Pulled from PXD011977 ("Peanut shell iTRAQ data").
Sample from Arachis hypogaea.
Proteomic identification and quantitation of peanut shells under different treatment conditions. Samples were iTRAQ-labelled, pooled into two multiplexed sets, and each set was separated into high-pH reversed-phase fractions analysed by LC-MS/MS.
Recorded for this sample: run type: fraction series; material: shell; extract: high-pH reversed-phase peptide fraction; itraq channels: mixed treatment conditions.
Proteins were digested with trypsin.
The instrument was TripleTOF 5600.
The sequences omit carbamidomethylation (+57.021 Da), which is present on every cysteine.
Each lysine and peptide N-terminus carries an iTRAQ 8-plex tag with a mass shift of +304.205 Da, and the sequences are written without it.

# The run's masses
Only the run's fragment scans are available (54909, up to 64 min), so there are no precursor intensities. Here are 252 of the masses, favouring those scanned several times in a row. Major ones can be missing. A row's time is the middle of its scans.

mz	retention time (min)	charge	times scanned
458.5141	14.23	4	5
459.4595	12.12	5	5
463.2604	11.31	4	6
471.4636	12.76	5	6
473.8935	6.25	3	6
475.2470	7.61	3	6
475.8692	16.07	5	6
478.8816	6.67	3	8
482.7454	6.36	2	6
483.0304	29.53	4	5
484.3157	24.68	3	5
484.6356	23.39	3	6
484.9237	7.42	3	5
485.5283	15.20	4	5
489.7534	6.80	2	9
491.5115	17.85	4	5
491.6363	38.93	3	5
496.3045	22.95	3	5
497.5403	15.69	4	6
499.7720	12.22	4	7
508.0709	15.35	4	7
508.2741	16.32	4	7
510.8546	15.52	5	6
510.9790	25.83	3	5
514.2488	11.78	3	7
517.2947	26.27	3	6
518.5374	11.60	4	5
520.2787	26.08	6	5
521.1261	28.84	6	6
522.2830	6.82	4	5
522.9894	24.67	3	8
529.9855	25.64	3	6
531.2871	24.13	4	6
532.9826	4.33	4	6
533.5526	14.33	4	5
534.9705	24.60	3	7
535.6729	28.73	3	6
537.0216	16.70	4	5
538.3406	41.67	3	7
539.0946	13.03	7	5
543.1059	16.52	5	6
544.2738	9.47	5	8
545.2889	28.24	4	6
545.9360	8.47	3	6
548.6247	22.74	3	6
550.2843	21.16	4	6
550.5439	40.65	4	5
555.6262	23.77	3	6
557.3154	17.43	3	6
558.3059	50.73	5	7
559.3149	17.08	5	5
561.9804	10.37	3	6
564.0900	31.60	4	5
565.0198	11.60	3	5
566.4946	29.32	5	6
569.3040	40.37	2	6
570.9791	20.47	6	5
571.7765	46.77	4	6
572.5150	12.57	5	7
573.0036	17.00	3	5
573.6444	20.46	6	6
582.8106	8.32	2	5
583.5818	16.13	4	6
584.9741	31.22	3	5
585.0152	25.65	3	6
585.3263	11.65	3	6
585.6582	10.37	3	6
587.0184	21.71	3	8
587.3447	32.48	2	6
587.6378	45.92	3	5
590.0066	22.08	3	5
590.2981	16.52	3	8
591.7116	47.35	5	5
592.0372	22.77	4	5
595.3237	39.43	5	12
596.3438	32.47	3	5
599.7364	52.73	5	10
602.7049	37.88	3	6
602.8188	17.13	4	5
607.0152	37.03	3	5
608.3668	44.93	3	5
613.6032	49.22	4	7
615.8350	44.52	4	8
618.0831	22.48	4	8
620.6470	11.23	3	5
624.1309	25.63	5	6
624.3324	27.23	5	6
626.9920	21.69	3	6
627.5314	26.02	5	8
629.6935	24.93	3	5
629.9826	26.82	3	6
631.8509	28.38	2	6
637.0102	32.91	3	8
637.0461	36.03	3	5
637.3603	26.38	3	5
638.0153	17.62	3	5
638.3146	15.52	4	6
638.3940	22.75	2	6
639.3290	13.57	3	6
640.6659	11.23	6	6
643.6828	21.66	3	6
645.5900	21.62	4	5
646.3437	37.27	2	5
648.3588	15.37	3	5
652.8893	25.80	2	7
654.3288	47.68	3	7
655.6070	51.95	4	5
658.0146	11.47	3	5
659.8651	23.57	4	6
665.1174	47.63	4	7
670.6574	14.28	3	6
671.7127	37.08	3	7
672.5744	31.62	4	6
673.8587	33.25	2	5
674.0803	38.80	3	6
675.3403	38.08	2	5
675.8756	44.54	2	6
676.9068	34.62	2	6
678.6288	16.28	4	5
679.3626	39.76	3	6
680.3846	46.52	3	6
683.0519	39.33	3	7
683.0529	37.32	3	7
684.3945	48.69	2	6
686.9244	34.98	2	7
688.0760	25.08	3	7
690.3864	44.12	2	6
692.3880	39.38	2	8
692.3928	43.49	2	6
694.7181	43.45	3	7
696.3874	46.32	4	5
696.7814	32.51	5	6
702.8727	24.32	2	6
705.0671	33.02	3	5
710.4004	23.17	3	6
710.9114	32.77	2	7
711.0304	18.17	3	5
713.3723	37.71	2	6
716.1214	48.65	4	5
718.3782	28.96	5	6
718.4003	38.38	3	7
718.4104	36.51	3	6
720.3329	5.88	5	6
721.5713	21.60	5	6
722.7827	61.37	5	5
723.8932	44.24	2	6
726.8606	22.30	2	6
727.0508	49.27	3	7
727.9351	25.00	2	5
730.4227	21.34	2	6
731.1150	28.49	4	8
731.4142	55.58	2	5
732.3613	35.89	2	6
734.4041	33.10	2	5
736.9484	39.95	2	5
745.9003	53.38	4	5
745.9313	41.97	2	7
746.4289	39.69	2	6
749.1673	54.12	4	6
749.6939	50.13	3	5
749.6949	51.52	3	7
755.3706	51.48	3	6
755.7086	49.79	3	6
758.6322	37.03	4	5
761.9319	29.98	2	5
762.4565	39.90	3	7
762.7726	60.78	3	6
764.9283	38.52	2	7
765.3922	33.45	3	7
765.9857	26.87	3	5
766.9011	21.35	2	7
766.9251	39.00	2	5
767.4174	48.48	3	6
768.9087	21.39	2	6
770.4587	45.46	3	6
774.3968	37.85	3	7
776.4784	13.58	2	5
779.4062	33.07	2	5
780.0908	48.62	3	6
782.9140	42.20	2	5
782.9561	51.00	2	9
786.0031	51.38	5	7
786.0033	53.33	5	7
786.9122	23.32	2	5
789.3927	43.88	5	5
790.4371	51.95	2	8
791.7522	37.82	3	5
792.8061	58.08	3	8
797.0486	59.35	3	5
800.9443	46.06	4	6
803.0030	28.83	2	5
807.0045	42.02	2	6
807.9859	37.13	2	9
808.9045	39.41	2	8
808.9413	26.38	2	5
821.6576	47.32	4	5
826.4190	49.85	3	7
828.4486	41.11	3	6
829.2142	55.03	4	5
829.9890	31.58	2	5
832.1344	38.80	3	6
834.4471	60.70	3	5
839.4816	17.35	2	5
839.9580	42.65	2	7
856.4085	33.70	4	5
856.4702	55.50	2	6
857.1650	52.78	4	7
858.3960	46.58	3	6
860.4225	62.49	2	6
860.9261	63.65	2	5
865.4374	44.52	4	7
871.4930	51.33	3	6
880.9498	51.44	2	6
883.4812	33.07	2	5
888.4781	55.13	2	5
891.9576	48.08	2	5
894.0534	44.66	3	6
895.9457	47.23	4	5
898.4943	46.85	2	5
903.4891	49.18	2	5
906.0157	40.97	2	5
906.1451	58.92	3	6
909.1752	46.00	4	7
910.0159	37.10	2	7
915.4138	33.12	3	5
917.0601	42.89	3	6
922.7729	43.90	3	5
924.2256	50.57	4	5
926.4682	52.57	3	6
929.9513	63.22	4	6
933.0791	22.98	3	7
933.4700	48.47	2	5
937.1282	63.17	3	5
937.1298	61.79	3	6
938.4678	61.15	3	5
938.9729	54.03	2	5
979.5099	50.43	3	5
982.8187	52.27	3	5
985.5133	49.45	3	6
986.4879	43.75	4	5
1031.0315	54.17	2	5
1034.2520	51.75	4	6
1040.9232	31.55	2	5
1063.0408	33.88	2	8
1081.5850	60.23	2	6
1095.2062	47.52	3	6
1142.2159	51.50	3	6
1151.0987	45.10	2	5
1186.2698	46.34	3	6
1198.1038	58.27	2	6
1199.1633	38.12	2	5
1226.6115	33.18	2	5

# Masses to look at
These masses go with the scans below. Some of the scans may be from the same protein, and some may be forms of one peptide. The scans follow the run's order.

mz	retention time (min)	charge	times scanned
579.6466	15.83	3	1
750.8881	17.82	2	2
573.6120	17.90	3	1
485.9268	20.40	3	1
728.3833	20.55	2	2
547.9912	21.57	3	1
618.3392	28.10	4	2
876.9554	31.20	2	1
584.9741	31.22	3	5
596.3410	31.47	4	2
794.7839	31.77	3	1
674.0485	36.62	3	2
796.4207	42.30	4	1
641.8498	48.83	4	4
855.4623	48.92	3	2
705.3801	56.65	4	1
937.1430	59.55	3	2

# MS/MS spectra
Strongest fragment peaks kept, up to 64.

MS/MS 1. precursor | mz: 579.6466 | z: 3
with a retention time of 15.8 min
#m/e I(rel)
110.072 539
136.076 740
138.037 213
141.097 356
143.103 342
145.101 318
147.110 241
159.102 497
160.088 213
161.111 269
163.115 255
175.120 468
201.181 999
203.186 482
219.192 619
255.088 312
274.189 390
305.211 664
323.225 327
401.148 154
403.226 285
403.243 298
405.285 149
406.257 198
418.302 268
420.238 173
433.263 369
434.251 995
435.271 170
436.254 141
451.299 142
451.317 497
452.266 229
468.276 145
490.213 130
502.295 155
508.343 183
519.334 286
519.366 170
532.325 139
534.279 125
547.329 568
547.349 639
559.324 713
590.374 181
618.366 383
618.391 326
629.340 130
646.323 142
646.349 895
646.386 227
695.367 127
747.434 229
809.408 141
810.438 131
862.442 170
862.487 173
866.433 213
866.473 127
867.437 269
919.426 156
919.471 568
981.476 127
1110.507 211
Match: no confident match

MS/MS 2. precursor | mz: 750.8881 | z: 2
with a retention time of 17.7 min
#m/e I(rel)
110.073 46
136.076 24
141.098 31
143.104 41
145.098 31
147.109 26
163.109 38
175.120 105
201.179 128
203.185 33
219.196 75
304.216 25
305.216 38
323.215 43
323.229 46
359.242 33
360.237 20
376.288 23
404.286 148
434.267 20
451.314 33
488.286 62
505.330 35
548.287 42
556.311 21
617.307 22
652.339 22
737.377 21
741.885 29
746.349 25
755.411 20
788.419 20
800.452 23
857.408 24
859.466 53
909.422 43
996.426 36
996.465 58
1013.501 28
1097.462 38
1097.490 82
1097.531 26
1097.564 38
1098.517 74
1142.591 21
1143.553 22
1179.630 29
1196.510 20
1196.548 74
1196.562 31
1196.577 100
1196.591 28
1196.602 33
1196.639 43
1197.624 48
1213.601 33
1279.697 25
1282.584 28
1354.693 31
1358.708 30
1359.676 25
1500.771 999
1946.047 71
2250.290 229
Match: VTSYEEEALR, 0.99
Assigned peaks: [(404.286, "b1"), (175.120, "y1"), (488.286, "y4"), (996.465, "y8"), (909.422, "y7"), (305.216, "cleaved tag"), (505.330, "b2"), (359.242, "y3"), (1213.601, "b8"), (741.885, "precursor-H2O++"), (1013.501, "b6"), (1097.531, "y9"), (136.076, "imm(Y)"), (376.288, "a1"), (755.411, "b4")]

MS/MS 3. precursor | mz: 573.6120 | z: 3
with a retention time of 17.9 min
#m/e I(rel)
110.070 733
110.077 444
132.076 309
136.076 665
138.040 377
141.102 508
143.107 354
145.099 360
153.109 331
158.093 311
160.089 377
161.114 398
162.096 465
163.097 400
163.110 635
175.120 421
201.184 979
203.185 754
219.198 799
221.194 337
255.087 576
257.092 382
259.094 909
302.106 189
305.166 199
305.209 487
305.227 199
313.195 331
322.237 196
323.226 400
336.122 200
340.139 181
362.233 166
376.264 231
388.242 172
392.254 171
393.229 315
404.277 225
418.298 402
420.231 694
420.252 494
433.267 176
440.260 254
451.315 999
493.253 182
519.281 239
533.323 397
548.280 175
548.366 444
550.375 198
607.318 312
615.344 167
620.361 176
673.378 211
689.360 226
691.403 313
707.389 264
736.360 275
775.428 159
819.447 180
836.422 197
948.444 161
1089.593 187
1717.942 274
Match: DLSSEM[Oxidation]EVDAFR, 0.90
Assigned peaks: [(420.231, "b1"), (175.120, "y1"), (533.323, "b2"), (393.229, "y3"), (607.318, "y5"), (158.093, "y1-NH3"), (736.360, "y6"), (707.389, "b4"), (305.166, "y2-NH3"), (836.422, "b5"), (620.361, "b3"), (948.444, "y8-CH4SO")]

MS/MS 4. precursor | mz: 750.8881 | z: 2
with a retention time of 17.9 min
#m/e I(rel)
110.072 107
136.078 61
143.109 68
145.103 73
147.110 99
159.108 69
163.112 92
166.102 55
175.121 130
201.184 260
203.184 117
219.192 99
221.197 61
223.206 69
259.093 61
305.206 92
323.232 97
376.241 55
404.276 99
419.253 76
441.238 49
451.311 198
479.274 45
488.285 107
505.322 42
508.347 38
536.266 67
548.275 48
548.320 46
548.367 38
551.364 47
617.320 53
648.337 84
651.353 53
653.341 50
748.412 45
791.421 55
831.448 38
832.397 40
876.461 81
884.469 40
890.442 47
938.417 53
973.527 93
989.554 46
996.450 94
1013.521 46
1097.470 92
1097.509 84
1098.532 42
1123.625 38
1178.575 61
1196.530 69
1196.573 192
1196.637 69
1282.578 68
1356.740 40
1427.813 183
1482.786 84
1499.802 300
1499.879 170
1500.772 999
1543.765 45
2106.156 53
The same precursor as scan 2 and at about the same time. Shared peaks include that scan's b1, b2, b6, y1, y4, y8 and y9.
Match: VTSYEEEALR, 0.90
Assigned peaks: [(175.121, "y1"), (488.285, "y4"), (404.276, "b1"), (996.450, "y8"), (1097.509, "y9"), (136.078, "imm(Y)"), (617.320, "y5"), (1013.521, "b6"), (505.322, "b2"), (884.469, "b5")]

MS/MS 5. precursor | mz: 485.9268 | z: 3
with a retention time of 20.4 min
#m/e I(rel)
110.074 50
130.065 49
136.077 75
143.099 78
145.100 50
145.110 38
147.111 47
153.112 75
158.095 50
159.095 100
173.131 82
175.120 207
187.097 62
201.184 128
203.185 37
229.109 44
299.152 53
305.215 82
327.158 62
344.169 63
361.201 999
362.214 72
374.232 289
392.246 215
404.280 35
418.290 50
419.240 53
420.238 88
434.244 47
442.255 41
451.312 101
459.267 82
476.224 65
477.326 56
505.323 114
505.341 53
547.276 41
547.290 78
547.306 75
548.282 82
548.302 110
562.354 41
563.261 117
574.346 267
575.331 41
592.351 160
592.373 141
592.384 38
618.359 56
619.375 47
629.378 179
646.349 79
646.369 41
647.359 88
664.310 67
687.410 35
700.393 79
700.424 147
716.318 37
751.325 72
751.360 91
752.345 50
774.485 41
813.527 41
Match: SLSISTSN[Deamidated]WR, 0.99
Assigned peaks: [(361.201, "y2"), (574.346, "b3-H2O"), (392.246, "b1"), (175.120, "y1"), (592.351, "b3"), (563.261, "y4"), (505.323, "b2"), (159.095, "imm(W)"), (305.215, "cleaved tag"), (751.325, "y6"), (664.310, "y5"), (476.224, "y3"), (344.169, "y2-NH3"), (477.326, "a2"), (158.095, "y1-NH3")]

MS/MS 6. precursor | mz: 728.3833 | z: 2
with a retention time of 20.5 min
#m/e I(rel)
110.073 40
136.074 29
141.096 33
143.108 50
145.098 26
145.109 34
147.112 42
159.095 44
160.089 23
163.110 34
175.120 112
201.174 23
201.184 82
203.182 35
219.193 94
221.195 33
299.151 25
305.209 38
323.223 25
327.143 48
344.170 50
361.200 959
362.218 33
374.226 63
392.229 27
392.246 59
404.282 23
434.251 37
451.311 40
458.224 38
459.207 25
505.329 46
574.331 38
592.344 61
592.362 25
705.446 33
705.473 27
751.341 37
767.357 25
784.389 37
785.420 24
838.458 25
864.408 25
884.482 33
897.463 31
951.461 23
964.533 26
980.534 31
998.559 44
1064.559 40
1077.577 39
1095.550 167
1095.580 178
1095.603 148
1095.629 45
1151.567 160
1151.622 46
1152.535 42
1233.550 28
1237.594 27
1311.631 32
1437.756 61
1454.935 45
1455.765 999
Same neutral mass as scan 5, at another charge and at about the same time. The peaks in common include scan 5's b1, b2, b3, y1, y2 and y6.
Match: SLSISTSN[Deamidated]WR, 0.99
Assigned peaks: [(361.200, "y2"), (1095.580, "b8"), (175.120, "y1"), (392.246, "b1"), (344.170, "y2-NH3"), (505.329, "b2"), (159.095, "imm(W)"), (1077.577, "b8-H2O"), (751.341, "y6"), (705.446, "b4"), (592.362, "b3"), (459.207, "y3-NH3"), (951.461, "y8")]

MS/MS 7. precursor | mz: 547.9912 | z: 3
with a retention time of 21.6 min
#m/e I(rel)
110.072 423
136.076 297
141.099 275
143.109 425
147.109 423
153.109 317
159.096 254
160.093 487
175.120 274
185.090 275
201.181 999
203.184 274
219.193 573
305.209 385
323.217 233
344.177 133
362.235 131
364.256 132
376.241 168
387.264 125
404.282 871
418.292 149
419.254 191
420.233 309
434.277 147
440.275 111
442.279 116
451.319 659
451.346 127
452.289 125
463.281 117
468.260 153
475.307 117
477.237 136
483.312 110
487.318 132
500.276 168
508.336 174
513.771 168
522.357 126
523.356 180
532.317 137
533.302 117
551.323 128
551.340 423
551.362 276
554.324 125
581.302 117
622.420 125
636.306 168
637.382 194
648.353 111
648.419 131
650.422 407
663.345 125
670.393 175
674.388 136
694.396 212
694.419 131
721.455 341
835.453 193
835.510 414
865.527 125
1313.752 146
Match: VFVANIGDAK, 0.99
Assigned peaks: [(404.282, "b1"), (451.319, "y1"), (835.510, "b5"), (650.422, "b3"), (721.455, "b4"), (694.396, "y4"), (637.382, "y3"), (523.356, "a2"), (522.357, "y2"), (622.420, "a3")]

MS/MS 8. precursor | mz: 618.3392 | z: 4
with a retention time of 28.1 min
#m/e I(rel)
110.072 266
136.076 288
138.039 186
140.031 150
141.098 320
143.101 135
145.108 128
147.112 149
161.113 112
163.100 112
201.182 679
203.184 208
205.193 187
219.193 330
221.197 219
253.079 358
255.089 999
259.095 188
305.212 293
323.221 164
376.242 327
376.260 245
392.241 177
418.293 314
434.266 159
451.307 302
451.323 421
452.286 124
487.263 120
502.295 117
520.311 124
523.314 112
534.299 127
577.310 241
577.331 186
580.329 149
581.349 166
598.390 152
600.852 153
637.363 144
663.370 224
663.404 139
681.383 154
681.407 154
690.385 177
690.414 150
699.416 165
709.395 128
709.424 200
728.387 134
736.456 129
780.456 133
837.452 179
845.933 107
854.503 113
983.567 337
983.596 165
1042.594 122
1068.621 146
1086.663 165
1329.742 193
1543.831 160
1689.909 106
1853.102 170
Match: AFGTVFDVENPPRGDIK, 0.99
Assigned peaks: [(451.323, "y1"), (376.242, "b1"), (305.212, "cleaved tag"), (663.370, "b4-H2O"), (1329.742, "y9"), (837.452, "y12-NH3++"), (1086.663, "y7"), (1543.831, "y11"), (681.383, "b4"), (600.852, "y8++"), (580.329, "b3"), (780.456, "b5"), (736.456, "y4"), (523.314, "b2")]

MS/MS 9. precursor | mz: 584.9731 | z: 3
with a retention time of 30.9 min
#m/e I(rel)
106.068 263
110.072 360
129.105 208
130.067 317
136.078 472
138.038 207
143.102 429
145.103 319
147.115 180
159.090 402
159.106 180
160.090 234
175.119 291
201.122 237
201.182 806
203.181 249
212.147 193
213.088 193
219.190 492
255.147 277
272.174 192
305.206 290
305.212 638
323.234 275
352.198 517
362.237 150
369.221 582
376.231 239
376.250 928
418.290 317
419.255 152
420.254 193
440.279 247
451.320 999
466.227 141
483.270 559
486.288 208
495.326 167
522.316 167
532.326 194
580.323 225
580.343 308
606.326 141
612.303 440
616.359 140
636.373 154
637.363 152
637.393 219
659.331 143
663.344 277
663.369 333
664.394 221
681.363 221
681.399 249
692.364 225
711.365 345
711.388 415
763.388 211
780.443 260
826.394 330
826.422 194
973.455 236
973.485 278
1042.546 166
Relative to scan 8, this peptide measures about 717.43 Da lighter. Recurring here: scan 8's b1, b3, b4 and b5. Moved by the same mass: that scan's y9 to 612.303 (y5 here), y11 to 826.394 (y7 here).
Match: AFGTVFDVENPPR, 0.99
Assigned peaks: [(376.250, "b1"), (305.212, "cleaved tag"), (369.221, "y3"), (483.270, "y4"), (352.198, "y3-NH3"), (612.303, "y5"), (711.388, "y6"), (663.369, "b4-H2O"), (826.394, "y7"), (580.343, "b3"), (175.119, "y1"), (973.485, "y8"), (255.147, "y2-NH3"), (780.443, "b5"), (681.399, "b4"), (272.174, "y2"), (495.326, "a2"), (1042.546, "b7")]

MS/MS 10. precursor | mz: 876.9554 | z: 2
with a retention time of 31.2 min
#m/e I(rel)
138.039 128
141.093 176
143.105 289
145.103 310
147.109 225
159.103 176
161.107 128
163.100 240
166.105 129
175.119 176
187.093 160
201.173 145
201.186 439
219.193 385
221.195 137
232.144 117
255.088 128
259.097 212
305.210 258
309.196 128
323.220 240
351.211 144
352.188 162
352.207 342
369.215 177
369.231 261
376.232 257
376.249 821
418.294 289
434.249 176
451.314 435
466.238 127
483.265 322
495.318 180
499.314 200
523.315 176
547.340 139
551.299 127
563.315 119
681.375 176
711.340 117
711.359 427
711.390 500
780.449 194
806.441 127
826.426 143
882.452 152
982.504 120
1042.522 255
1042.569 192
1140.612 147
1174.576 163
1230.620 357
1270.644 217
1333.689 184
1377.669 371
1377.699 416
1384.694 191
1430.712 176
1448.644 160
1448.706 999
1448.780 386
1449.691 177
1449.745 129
The same neutral mass as scan 9, at another charge and at about the same time. Shared peaks include scan 9's b1, b5, b7, y1, y3, y4 and y6.
Match: AFGTVFDVENPPR, 0.99
Assigned peaks: [(376.249, "b1"), (711.390, "y6"), (1377.669, "y12"), (1230.620, "y11"), (483.265, "y4"), (369.231, "y3"), (305.210, "cleaved tag"), (1270.644, "b9"), (780.449, "b5"), (1042.569, "b7"), (1384.694, "b10"), (495.318, "a2"), (175.119, "y1"), (523.315, "b2"), (681.375, "b4"), (351.211, "y3-H2O"), (466.238, "y4-NH3")]

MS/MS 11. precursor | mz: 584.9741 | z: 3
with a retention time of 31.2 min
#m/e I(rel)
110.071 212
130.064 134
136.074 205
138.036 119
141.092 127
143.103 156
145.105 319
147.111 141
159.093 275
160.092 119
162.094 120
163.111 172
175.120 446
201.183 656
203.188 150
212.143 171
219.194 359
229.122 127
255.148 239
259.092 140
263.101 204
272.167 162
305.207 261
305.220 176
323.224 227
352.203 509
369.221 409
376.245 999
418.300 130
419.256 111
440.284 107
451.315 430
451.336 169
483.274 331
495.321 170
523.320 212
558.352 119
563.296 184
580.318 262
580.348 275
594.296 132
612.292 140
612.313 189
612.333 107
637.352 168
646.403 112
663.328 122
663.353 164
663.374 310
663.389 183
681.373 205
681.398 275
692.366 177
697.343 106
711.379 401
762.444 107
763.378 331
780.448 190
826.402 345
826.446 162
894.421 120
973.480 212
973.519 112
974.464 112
The same precursor as scan 9 and at about the same time. The peaks in common include that scan's y1, y2, y3, y4, y5, y6, y7 and y8.
Match: AFGTVFDVENPPR, 0.99
Assigned peaks: [(376.245, "b1"), (352.203, "y3-NH3"), (175.120, "y1"), (369.221, "y3"), (711.379, "y6"), (826.402, "y7"), (483.274, "y4"), (663.374, "b4-H2O"), (580.348, "b3"), (681.398, "b4"), (255.148, "y2-NH3"), (973.480, "y8"), (523.320, "b2"), (263.101, "internal FD"), (780.448, "b5"), (612.313, "y5"), (495.321, "a2"), (272.167, "y2"), (594.296, "y5-H2O"), (762.444, "b5-H2O")]

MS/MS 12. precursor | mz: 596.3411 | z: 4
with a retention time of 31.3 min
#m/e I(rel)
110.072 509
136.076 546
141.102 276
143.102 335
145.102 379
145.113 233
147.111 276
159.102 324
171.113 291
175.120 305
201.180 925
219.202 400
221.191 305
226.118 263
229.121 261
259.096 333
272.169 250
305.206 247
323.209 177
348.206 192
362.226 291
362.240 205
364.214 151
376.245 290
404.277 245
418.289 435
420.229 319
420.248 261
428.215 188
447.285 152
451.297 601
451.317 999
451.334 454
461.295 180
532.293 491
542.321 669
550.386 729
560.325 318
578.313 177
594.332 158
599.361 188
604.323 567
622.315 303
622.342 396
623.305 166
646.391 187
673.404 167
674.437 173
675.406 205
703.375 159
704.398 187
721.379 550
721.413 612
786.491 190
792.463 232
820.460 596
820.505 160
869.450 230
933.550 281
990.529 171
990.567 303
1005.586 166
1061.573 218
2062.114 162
Match: DTTVVLGAVASAN[Deamidated]GSALVK, 0.85; or DTTVVLGAVASANGSALVK isolated at M+1, 0.05
Assigned peaks for the leading candidate: [(451.317, "y1"), (550.386, "y2"), (721.413, "b4"), (820.460, "b5"), (604.323, "b3-H2O"), (622.342, "b3"), (990.567, "b7"), (933.550, "b6"), (420.248, "b1"), (594.332, "a3")]

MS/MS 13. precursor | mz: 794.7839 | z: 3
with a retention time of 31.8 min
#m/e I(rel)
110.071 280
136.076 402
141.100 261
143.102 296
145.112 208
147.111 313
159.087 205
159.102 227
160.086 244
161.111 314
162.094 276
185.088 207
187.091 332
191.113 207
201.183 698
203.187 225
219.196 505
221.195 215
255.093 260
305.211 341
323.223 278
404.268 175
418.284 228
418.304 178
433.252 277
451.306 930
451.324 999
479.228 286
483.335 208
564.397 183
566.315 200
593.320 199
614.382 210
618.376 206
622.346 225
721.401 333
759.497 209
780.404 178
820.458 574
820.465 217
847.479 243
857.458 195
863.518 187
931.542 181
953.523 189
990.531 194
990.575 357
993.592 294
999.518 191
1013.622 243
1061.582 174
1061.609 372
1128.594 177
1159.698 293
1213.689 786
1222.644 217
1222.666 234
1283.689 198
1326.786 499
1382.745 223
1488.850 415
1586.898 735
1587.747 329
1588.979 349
Match: DTTVVLGAVASAN[Deamidated]GSALVK, 0.40
Assigned peaks: [(451.324, "y1"), (1213.689, "b10-H2O"), (1061.609, "b8"), (990.575, "b7"), (305.211, "cleaved tag"), (721.401, "b4"), (993.592, "y7"), (622.346, "b3"), (820.465, "b5"), (931.542, "y17++")]

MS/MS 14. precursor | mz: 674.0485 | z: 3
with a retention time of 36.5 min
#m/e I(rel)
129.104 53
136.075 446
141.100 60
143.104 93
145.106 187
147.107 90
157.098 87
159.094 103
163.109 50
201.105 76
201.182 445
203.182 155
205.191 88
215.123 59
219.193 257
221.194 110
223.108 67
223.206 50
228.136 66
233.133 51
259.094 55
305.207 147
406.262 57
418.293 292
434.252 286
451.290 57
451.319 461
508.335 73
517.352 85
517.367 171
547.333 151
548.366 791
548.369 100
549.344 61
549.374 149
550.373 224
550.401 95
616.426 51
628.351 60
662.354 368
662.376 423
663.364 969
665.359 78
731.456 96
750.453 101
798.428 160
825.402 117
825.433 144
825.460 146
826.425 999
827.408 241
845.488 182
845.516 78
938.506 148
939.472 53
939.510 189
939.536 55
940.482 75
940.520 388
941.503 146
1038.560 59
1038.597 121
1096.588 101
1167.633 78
Match: LVVDNISYDFVK, 0.90
Assigned peaks: [(451.319, "y1"), (136.075, "imm(Y)"), (418.293, "b1"), (517.367, "b2"), (731.456, "b4"), (845.516, "b5"), (616.426, "b3")]

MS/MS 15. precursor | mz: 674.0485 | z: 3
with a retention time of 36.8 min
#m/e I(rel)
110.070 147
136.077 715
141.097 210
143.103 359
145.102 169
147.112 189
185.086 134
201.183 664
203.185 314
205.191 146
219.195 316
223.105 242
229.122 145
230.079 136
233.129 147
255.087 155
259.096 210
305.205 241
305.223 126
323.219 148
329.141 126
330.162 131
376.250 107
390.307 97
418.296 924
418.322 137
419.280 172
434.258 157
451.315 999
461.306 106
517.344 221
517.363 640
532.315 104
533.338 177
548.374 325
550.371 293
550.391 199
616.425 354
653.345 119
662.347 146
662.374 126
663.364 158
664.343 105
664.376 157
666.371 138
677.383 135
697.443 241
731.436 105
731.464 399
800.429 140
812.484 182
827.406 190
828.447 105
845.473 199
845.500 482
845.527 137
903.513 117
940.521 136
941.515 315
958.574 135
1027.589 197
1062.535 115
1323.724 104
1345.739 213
The same precursor as scan 14 and at about the same time. Shared peaks include scan 14's b1, b2, b3, b4, b5 and y1.
Match: LVVDNISYDFVK, 0.99
Assigned peaks: [(451.315, "y1"), (418.296, "b1"), (136.077, "imm(Y)"), (517.363, "b2"), (845.500, "b5"), (731.464, "b4"), (616.425, "b3"), (697.443, "y3"), (550.391, "y2"), (1027.589, "b7-H2O"), (812.484, "y4"), (958.574, "b6"), (1323.724, "b9"), (390.307, "a1")]

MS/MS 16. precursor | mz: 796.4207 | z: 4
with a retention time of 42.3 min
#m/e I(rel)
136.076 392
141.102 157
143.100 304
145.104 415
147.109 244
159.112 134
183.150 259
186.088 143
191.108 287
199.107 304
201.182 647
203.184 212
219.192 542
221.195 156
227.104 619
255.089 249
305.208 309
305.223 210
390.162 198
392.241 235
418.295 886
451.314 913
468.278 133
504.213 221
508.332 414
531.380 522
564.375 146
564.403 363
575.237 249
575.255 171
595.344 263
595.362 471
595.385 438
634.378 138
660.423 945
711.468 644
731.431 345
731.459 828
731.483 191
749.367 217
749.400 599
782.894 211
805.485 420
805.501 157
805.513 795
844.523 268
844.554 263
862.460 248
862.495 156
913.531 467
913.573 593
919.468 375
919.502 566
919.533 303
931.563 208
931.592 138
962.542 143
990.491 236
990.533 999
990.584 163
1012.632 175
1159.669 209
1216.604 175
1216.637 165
Match: IIEALSVEGSSGQNIASSNTDPLSGK, 0.90
Assigned peaks: [(660.423, "b3"), (451.314, "y1"), (418.295, "b1"), (731.459, "b4"), (805.513, "y5"), (913.573, "b6-H2O"), (531.380, "b2"), (595.362, "y3"), (508.332, "y2"), (844.554, "b5"), (1159.669, "b8"), (931.563, "b6"), (390.162, "internal SSNT"), (1012.632, "b7-H2O")]

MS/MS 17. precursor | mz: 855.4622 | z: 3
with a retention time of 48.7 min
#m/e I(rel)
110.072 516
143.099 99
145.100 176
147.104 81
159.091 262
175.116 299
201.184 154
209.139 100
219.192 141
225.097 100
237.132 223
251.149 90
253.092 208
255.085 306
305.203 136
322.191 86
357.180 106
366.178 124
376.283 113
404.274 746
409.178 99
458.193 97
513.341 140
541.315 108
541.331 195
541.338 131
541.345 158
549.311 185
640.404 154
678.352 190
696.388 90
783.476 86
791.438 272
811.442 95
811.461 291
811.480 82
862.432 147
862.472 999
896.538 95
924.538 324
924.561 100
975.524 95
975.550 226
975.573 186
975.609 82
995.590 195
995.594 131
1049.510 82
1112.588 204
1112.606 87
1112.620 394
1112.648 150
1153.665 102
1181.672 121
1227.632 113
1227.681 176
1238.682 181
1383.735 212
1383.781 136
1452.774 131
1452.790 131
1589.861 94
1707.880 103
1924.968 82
Match: VHVGNLAWGVDHLALENLFR, 0.99
Assigned peaks: [(862.472, "y7"), (404.274, "b1"), (110.072, "imm(H)"), (1112.620, "y9"), (175.116, "y1"), (791.438, "y6"), (159.091, "imm(W)"), (237.132, "internal HV"), (1383.735, "y12"), (253.092, "internal DH"), (678.352, "y5"), (975.573, "y8"), (549.311, "y4"), (1238.682, "b9"), (640.404, "b3"), (513.341, "a2"), (995.594, "b7"), (541.338, "b2"), (1452.790, "b11"), (366.178, "internal DHL"), (1181.672, "b8"), (376.283, "a1"), (1227.632, "y10"), (209.139, "internal HV-CO"), (924.561, "b6"), (225.097, "internal DH-CO"), (409.178, "internal GVDH"), (1589.861, "b12"), (251.149, "internal HL"), (322.191, "y2"), (783.476, "a5"), (1924.968, "y17"), (811.480, "b5")]

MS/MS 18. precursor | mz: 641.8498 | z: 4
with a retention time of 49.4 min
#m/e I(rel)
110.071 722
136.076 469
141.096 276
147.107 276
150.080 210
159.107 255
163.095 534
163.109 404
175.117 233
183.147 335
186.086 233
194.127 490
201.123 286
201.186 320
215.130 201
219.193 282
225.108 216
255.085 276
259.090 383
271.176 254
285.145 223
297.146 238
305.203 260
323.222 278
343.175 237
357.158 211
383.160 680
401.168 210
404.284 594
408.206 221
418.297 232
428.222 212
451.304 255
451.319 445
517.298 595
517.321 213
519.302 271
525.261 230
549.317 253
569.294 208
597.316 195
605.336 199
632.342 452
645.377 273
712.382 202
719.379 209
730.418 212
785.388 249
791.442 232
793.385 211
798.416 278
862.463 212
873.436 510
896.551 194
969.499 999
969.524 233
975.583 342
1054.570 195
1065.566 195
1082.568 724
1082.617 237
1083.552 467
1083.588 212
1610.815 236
The same neutral mass as scan 17, at another charge. Shared peaks include that scan's b1, y1, y4, y6 and y7.
Match: VHVGNLAWGVDHLALENLFR, 0.90
Assigned peaks: [(110.071, "imm(H)"), (404.284, "b1"), (271.176, "b2++"), (549.317, "y4"), (175.117, "y1"), (791.442, "y6"), (862.463, "y7"), (1065.566, "b17++")]

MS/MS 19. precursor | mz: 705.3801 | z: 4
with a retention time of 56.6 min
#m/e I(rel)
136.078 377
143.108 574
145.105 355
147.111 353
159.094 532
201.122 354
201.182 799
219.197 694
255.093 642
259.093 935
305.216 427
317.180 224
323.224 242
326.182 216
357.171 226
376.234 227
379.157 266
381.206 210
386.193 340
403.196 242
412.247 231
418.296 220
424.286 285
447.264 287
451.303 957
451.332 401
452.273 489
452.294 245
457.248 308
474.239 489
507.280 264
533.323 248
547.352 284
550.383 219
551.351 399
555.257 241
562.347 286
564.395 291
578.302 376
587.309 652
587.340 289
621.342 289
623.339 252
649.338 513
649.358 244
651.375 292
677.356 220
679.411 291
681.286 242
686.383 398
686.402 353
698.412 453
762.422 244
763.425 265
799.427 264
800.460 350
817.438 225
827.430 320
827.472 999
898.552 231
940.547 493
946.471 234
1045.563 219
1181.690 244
Match: FVFEIPDNLGNSPVSVIVLANNR, 0.90
Assigned peaks: [(827.472, "b4"), (940.547, "b5"), (474.239, "y4"), (452.273, "b1"), (698.412, "b3"), (305.216, "cleaved tag"), (551.351, "b2"), (686.402, "y6"), (424.286, "a1"), (1181.690, "y11"), (898.552, "y8")]

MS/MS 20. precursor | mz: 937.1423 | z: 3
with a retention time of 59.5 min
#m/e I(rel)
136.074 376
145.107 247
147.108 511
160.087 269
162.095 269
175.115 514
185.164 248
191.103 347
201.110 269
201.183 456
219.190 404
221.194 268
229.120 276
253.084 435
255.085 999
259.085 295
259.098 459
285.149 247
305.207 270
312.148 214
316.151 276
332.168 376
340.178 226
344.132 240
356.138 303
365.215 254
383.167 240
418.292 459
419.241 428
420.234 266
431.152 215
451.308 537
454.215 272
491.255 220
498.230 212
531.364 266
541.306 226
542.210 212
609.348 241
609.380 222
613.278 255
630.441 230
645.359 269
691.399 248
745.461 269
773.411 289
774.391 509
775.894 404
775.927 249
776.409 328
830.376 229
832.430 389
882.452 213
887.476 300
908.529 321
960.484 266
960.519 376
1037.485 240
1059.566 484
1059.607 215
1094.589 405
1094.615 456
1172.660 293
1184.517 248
Match: LLVDYGEPMDSLLVISDEDLIR, 0.90
Assigned peaks: [(175.115, "y1"), (1059.566, "y9"), (418.292, "b1"), (1094.615, "b7"), (136.074, "imm(Y)"), (908.529, "b5"), (1172.660, "y10"), (305.207, "cleaved tag"), (645.359, "y5"), (745.461, "b4"), (531.364, "b2"), (960.484, "y8"), (630.441, "b3"), (830.376, "y7-NH3")]

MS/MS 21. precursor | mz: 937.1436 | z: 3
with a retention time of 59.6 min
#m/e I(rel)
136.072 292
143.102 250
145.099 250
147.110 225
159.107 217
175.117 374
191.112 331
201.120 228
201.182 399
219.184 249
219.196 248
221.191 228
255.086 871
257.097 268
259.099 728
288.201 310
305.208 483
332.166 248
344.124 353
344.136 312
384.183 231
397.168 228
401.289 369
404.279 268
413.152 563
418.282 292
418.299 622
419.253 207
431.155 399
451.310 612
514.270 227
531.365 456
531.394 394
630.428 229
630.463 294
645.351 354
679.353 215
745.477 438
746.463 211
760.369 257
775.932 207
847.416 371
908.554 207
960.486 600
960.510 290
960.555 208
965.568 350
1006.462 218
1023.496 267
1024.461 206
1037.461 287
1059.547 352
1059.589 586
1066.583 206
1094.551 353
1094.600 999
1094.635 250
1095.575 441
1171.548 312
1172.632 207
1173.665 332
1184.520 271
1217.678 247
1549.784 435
Same precursor as scan 20 and at about the same time. Recurring here: that scan's b1, b4, b7, y1, y5 and y9.
Match: LLVDYGEPMDSLLVISDEDLIR, 0.90
Assigned peaks: [(1094.600, "b7"), (418.299, "b1"), (745.477, "b4"), (175.117, "y1"), (847.416, "y7"), (401.289, "y3"), (645.351, "y5"), (1059.547, "y9"), (965.568, "b6"), (1173.665, "b8-H2O"), (288.201, "y2"), (960.510, "y8"), (760.369, "y6"), (908.554, "b5"), (1172.632, "y10")]

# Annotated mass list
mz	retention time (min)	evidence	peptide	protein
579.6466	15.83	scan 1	unknown	-
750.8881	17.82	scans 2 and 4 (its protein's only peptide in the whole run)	VTSYEEEALR	RING-type domain-containing protein (A0A444WY25) (rests on one peptide)
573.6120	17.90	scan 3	DLSSEM[Oxidation]EVDAFR	Ribosomal RNA-processing protein 43 (A0A445CLN9)
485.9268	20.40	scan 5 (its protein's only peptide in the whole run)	SLSISTSN[Deamidated]WR	Carbamoyl phosphate synthase small chain, chloroplastic (A0A445B5D2) (rests on one peptide)
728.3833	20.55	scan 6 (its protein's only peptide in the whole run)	SLSISTSN[Deamidated]WR	Carbamoyl phosphate synthase small chain, chloroplastic (A0A445B5D2) (rests on one peptide)
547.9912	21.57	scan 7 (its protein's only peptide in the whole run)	VFVANIGDAK	PPM-type phosphatase domain-containing protein (A0A444Z0V3) (rests on one peptide)
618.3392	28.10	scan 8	AFGTVFDVENPPRGDIK	Expansin-like B8 (A0A444WUE6)
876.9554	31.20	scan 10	AFGTVFDVENPPR	Expansin-like B8 (A0A444WUE6)
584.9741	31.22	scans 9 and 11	AFGTVFDVENPPR	Expansin-like B8 (A0A444WUE6)
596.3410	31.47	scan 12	DTTVVLGAVASAN[Deamidated]GSALVK	Ribosomal RNA-processing protein 43 (A0A445CLN9)
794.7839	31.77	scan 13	DTTVVLGAVASAN[Deamidated]GSALVK (only a guess)	Ribosomal RNA-processing protein 43 (A0A445CLN9), if the peptide is right
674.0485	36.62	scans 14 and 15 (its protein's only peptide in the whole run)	LVVDNISYDFVK	Core domain-containing protein (A0A445CQN0) (rests on one peptide)
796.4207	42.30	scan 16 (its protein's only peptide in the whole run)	IIEALSVEGSSGQNIASSNTDPLSGK	RCC1-like domain-containing protein (A0A445C178) (rests on one peptide)
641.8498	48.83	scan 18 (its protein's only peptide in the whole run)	VHVGNLAWGVDHLALENLFR	RRM domain-containing protein (A0A445E6X1) (rests on one peptide)
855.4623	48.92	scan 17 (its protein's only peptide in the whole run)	VHVGNLAWGVDHLALENLFR	RRM domain-containing protein (A0A445E6X1) (rests on one peptide)
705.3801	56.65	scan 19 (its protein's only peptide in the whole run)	FVFEIPDNLGNSPVSVIVLANNR	Cell wall hydroxyproline-rich glycoprotein (A0A445DXI7) (rests on one peptide)
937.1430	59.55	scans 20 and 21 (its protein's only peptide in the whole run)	LLVDYGEPMDSLLVISDEDLIR	Exocyst subunit Exo70 family protein (A0A445C236) (rests on one peptide)

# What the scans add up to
- Scans 3 and 12: 2 peptides of Ribosomal RNA-processing protein 43 (Ahy_A06g026779, A0A445CLN9). These scans cover residues 9-20 and 48-66 of its 302 residues. Scan 13 may belong here too.
- Scans 8, 9, 10 and 11: 2 peptides of Expansin-like B8 (Ahy_Scaffold1g107067, A0A444WUE6). These scans cover residues 197-213 of its 250 residues.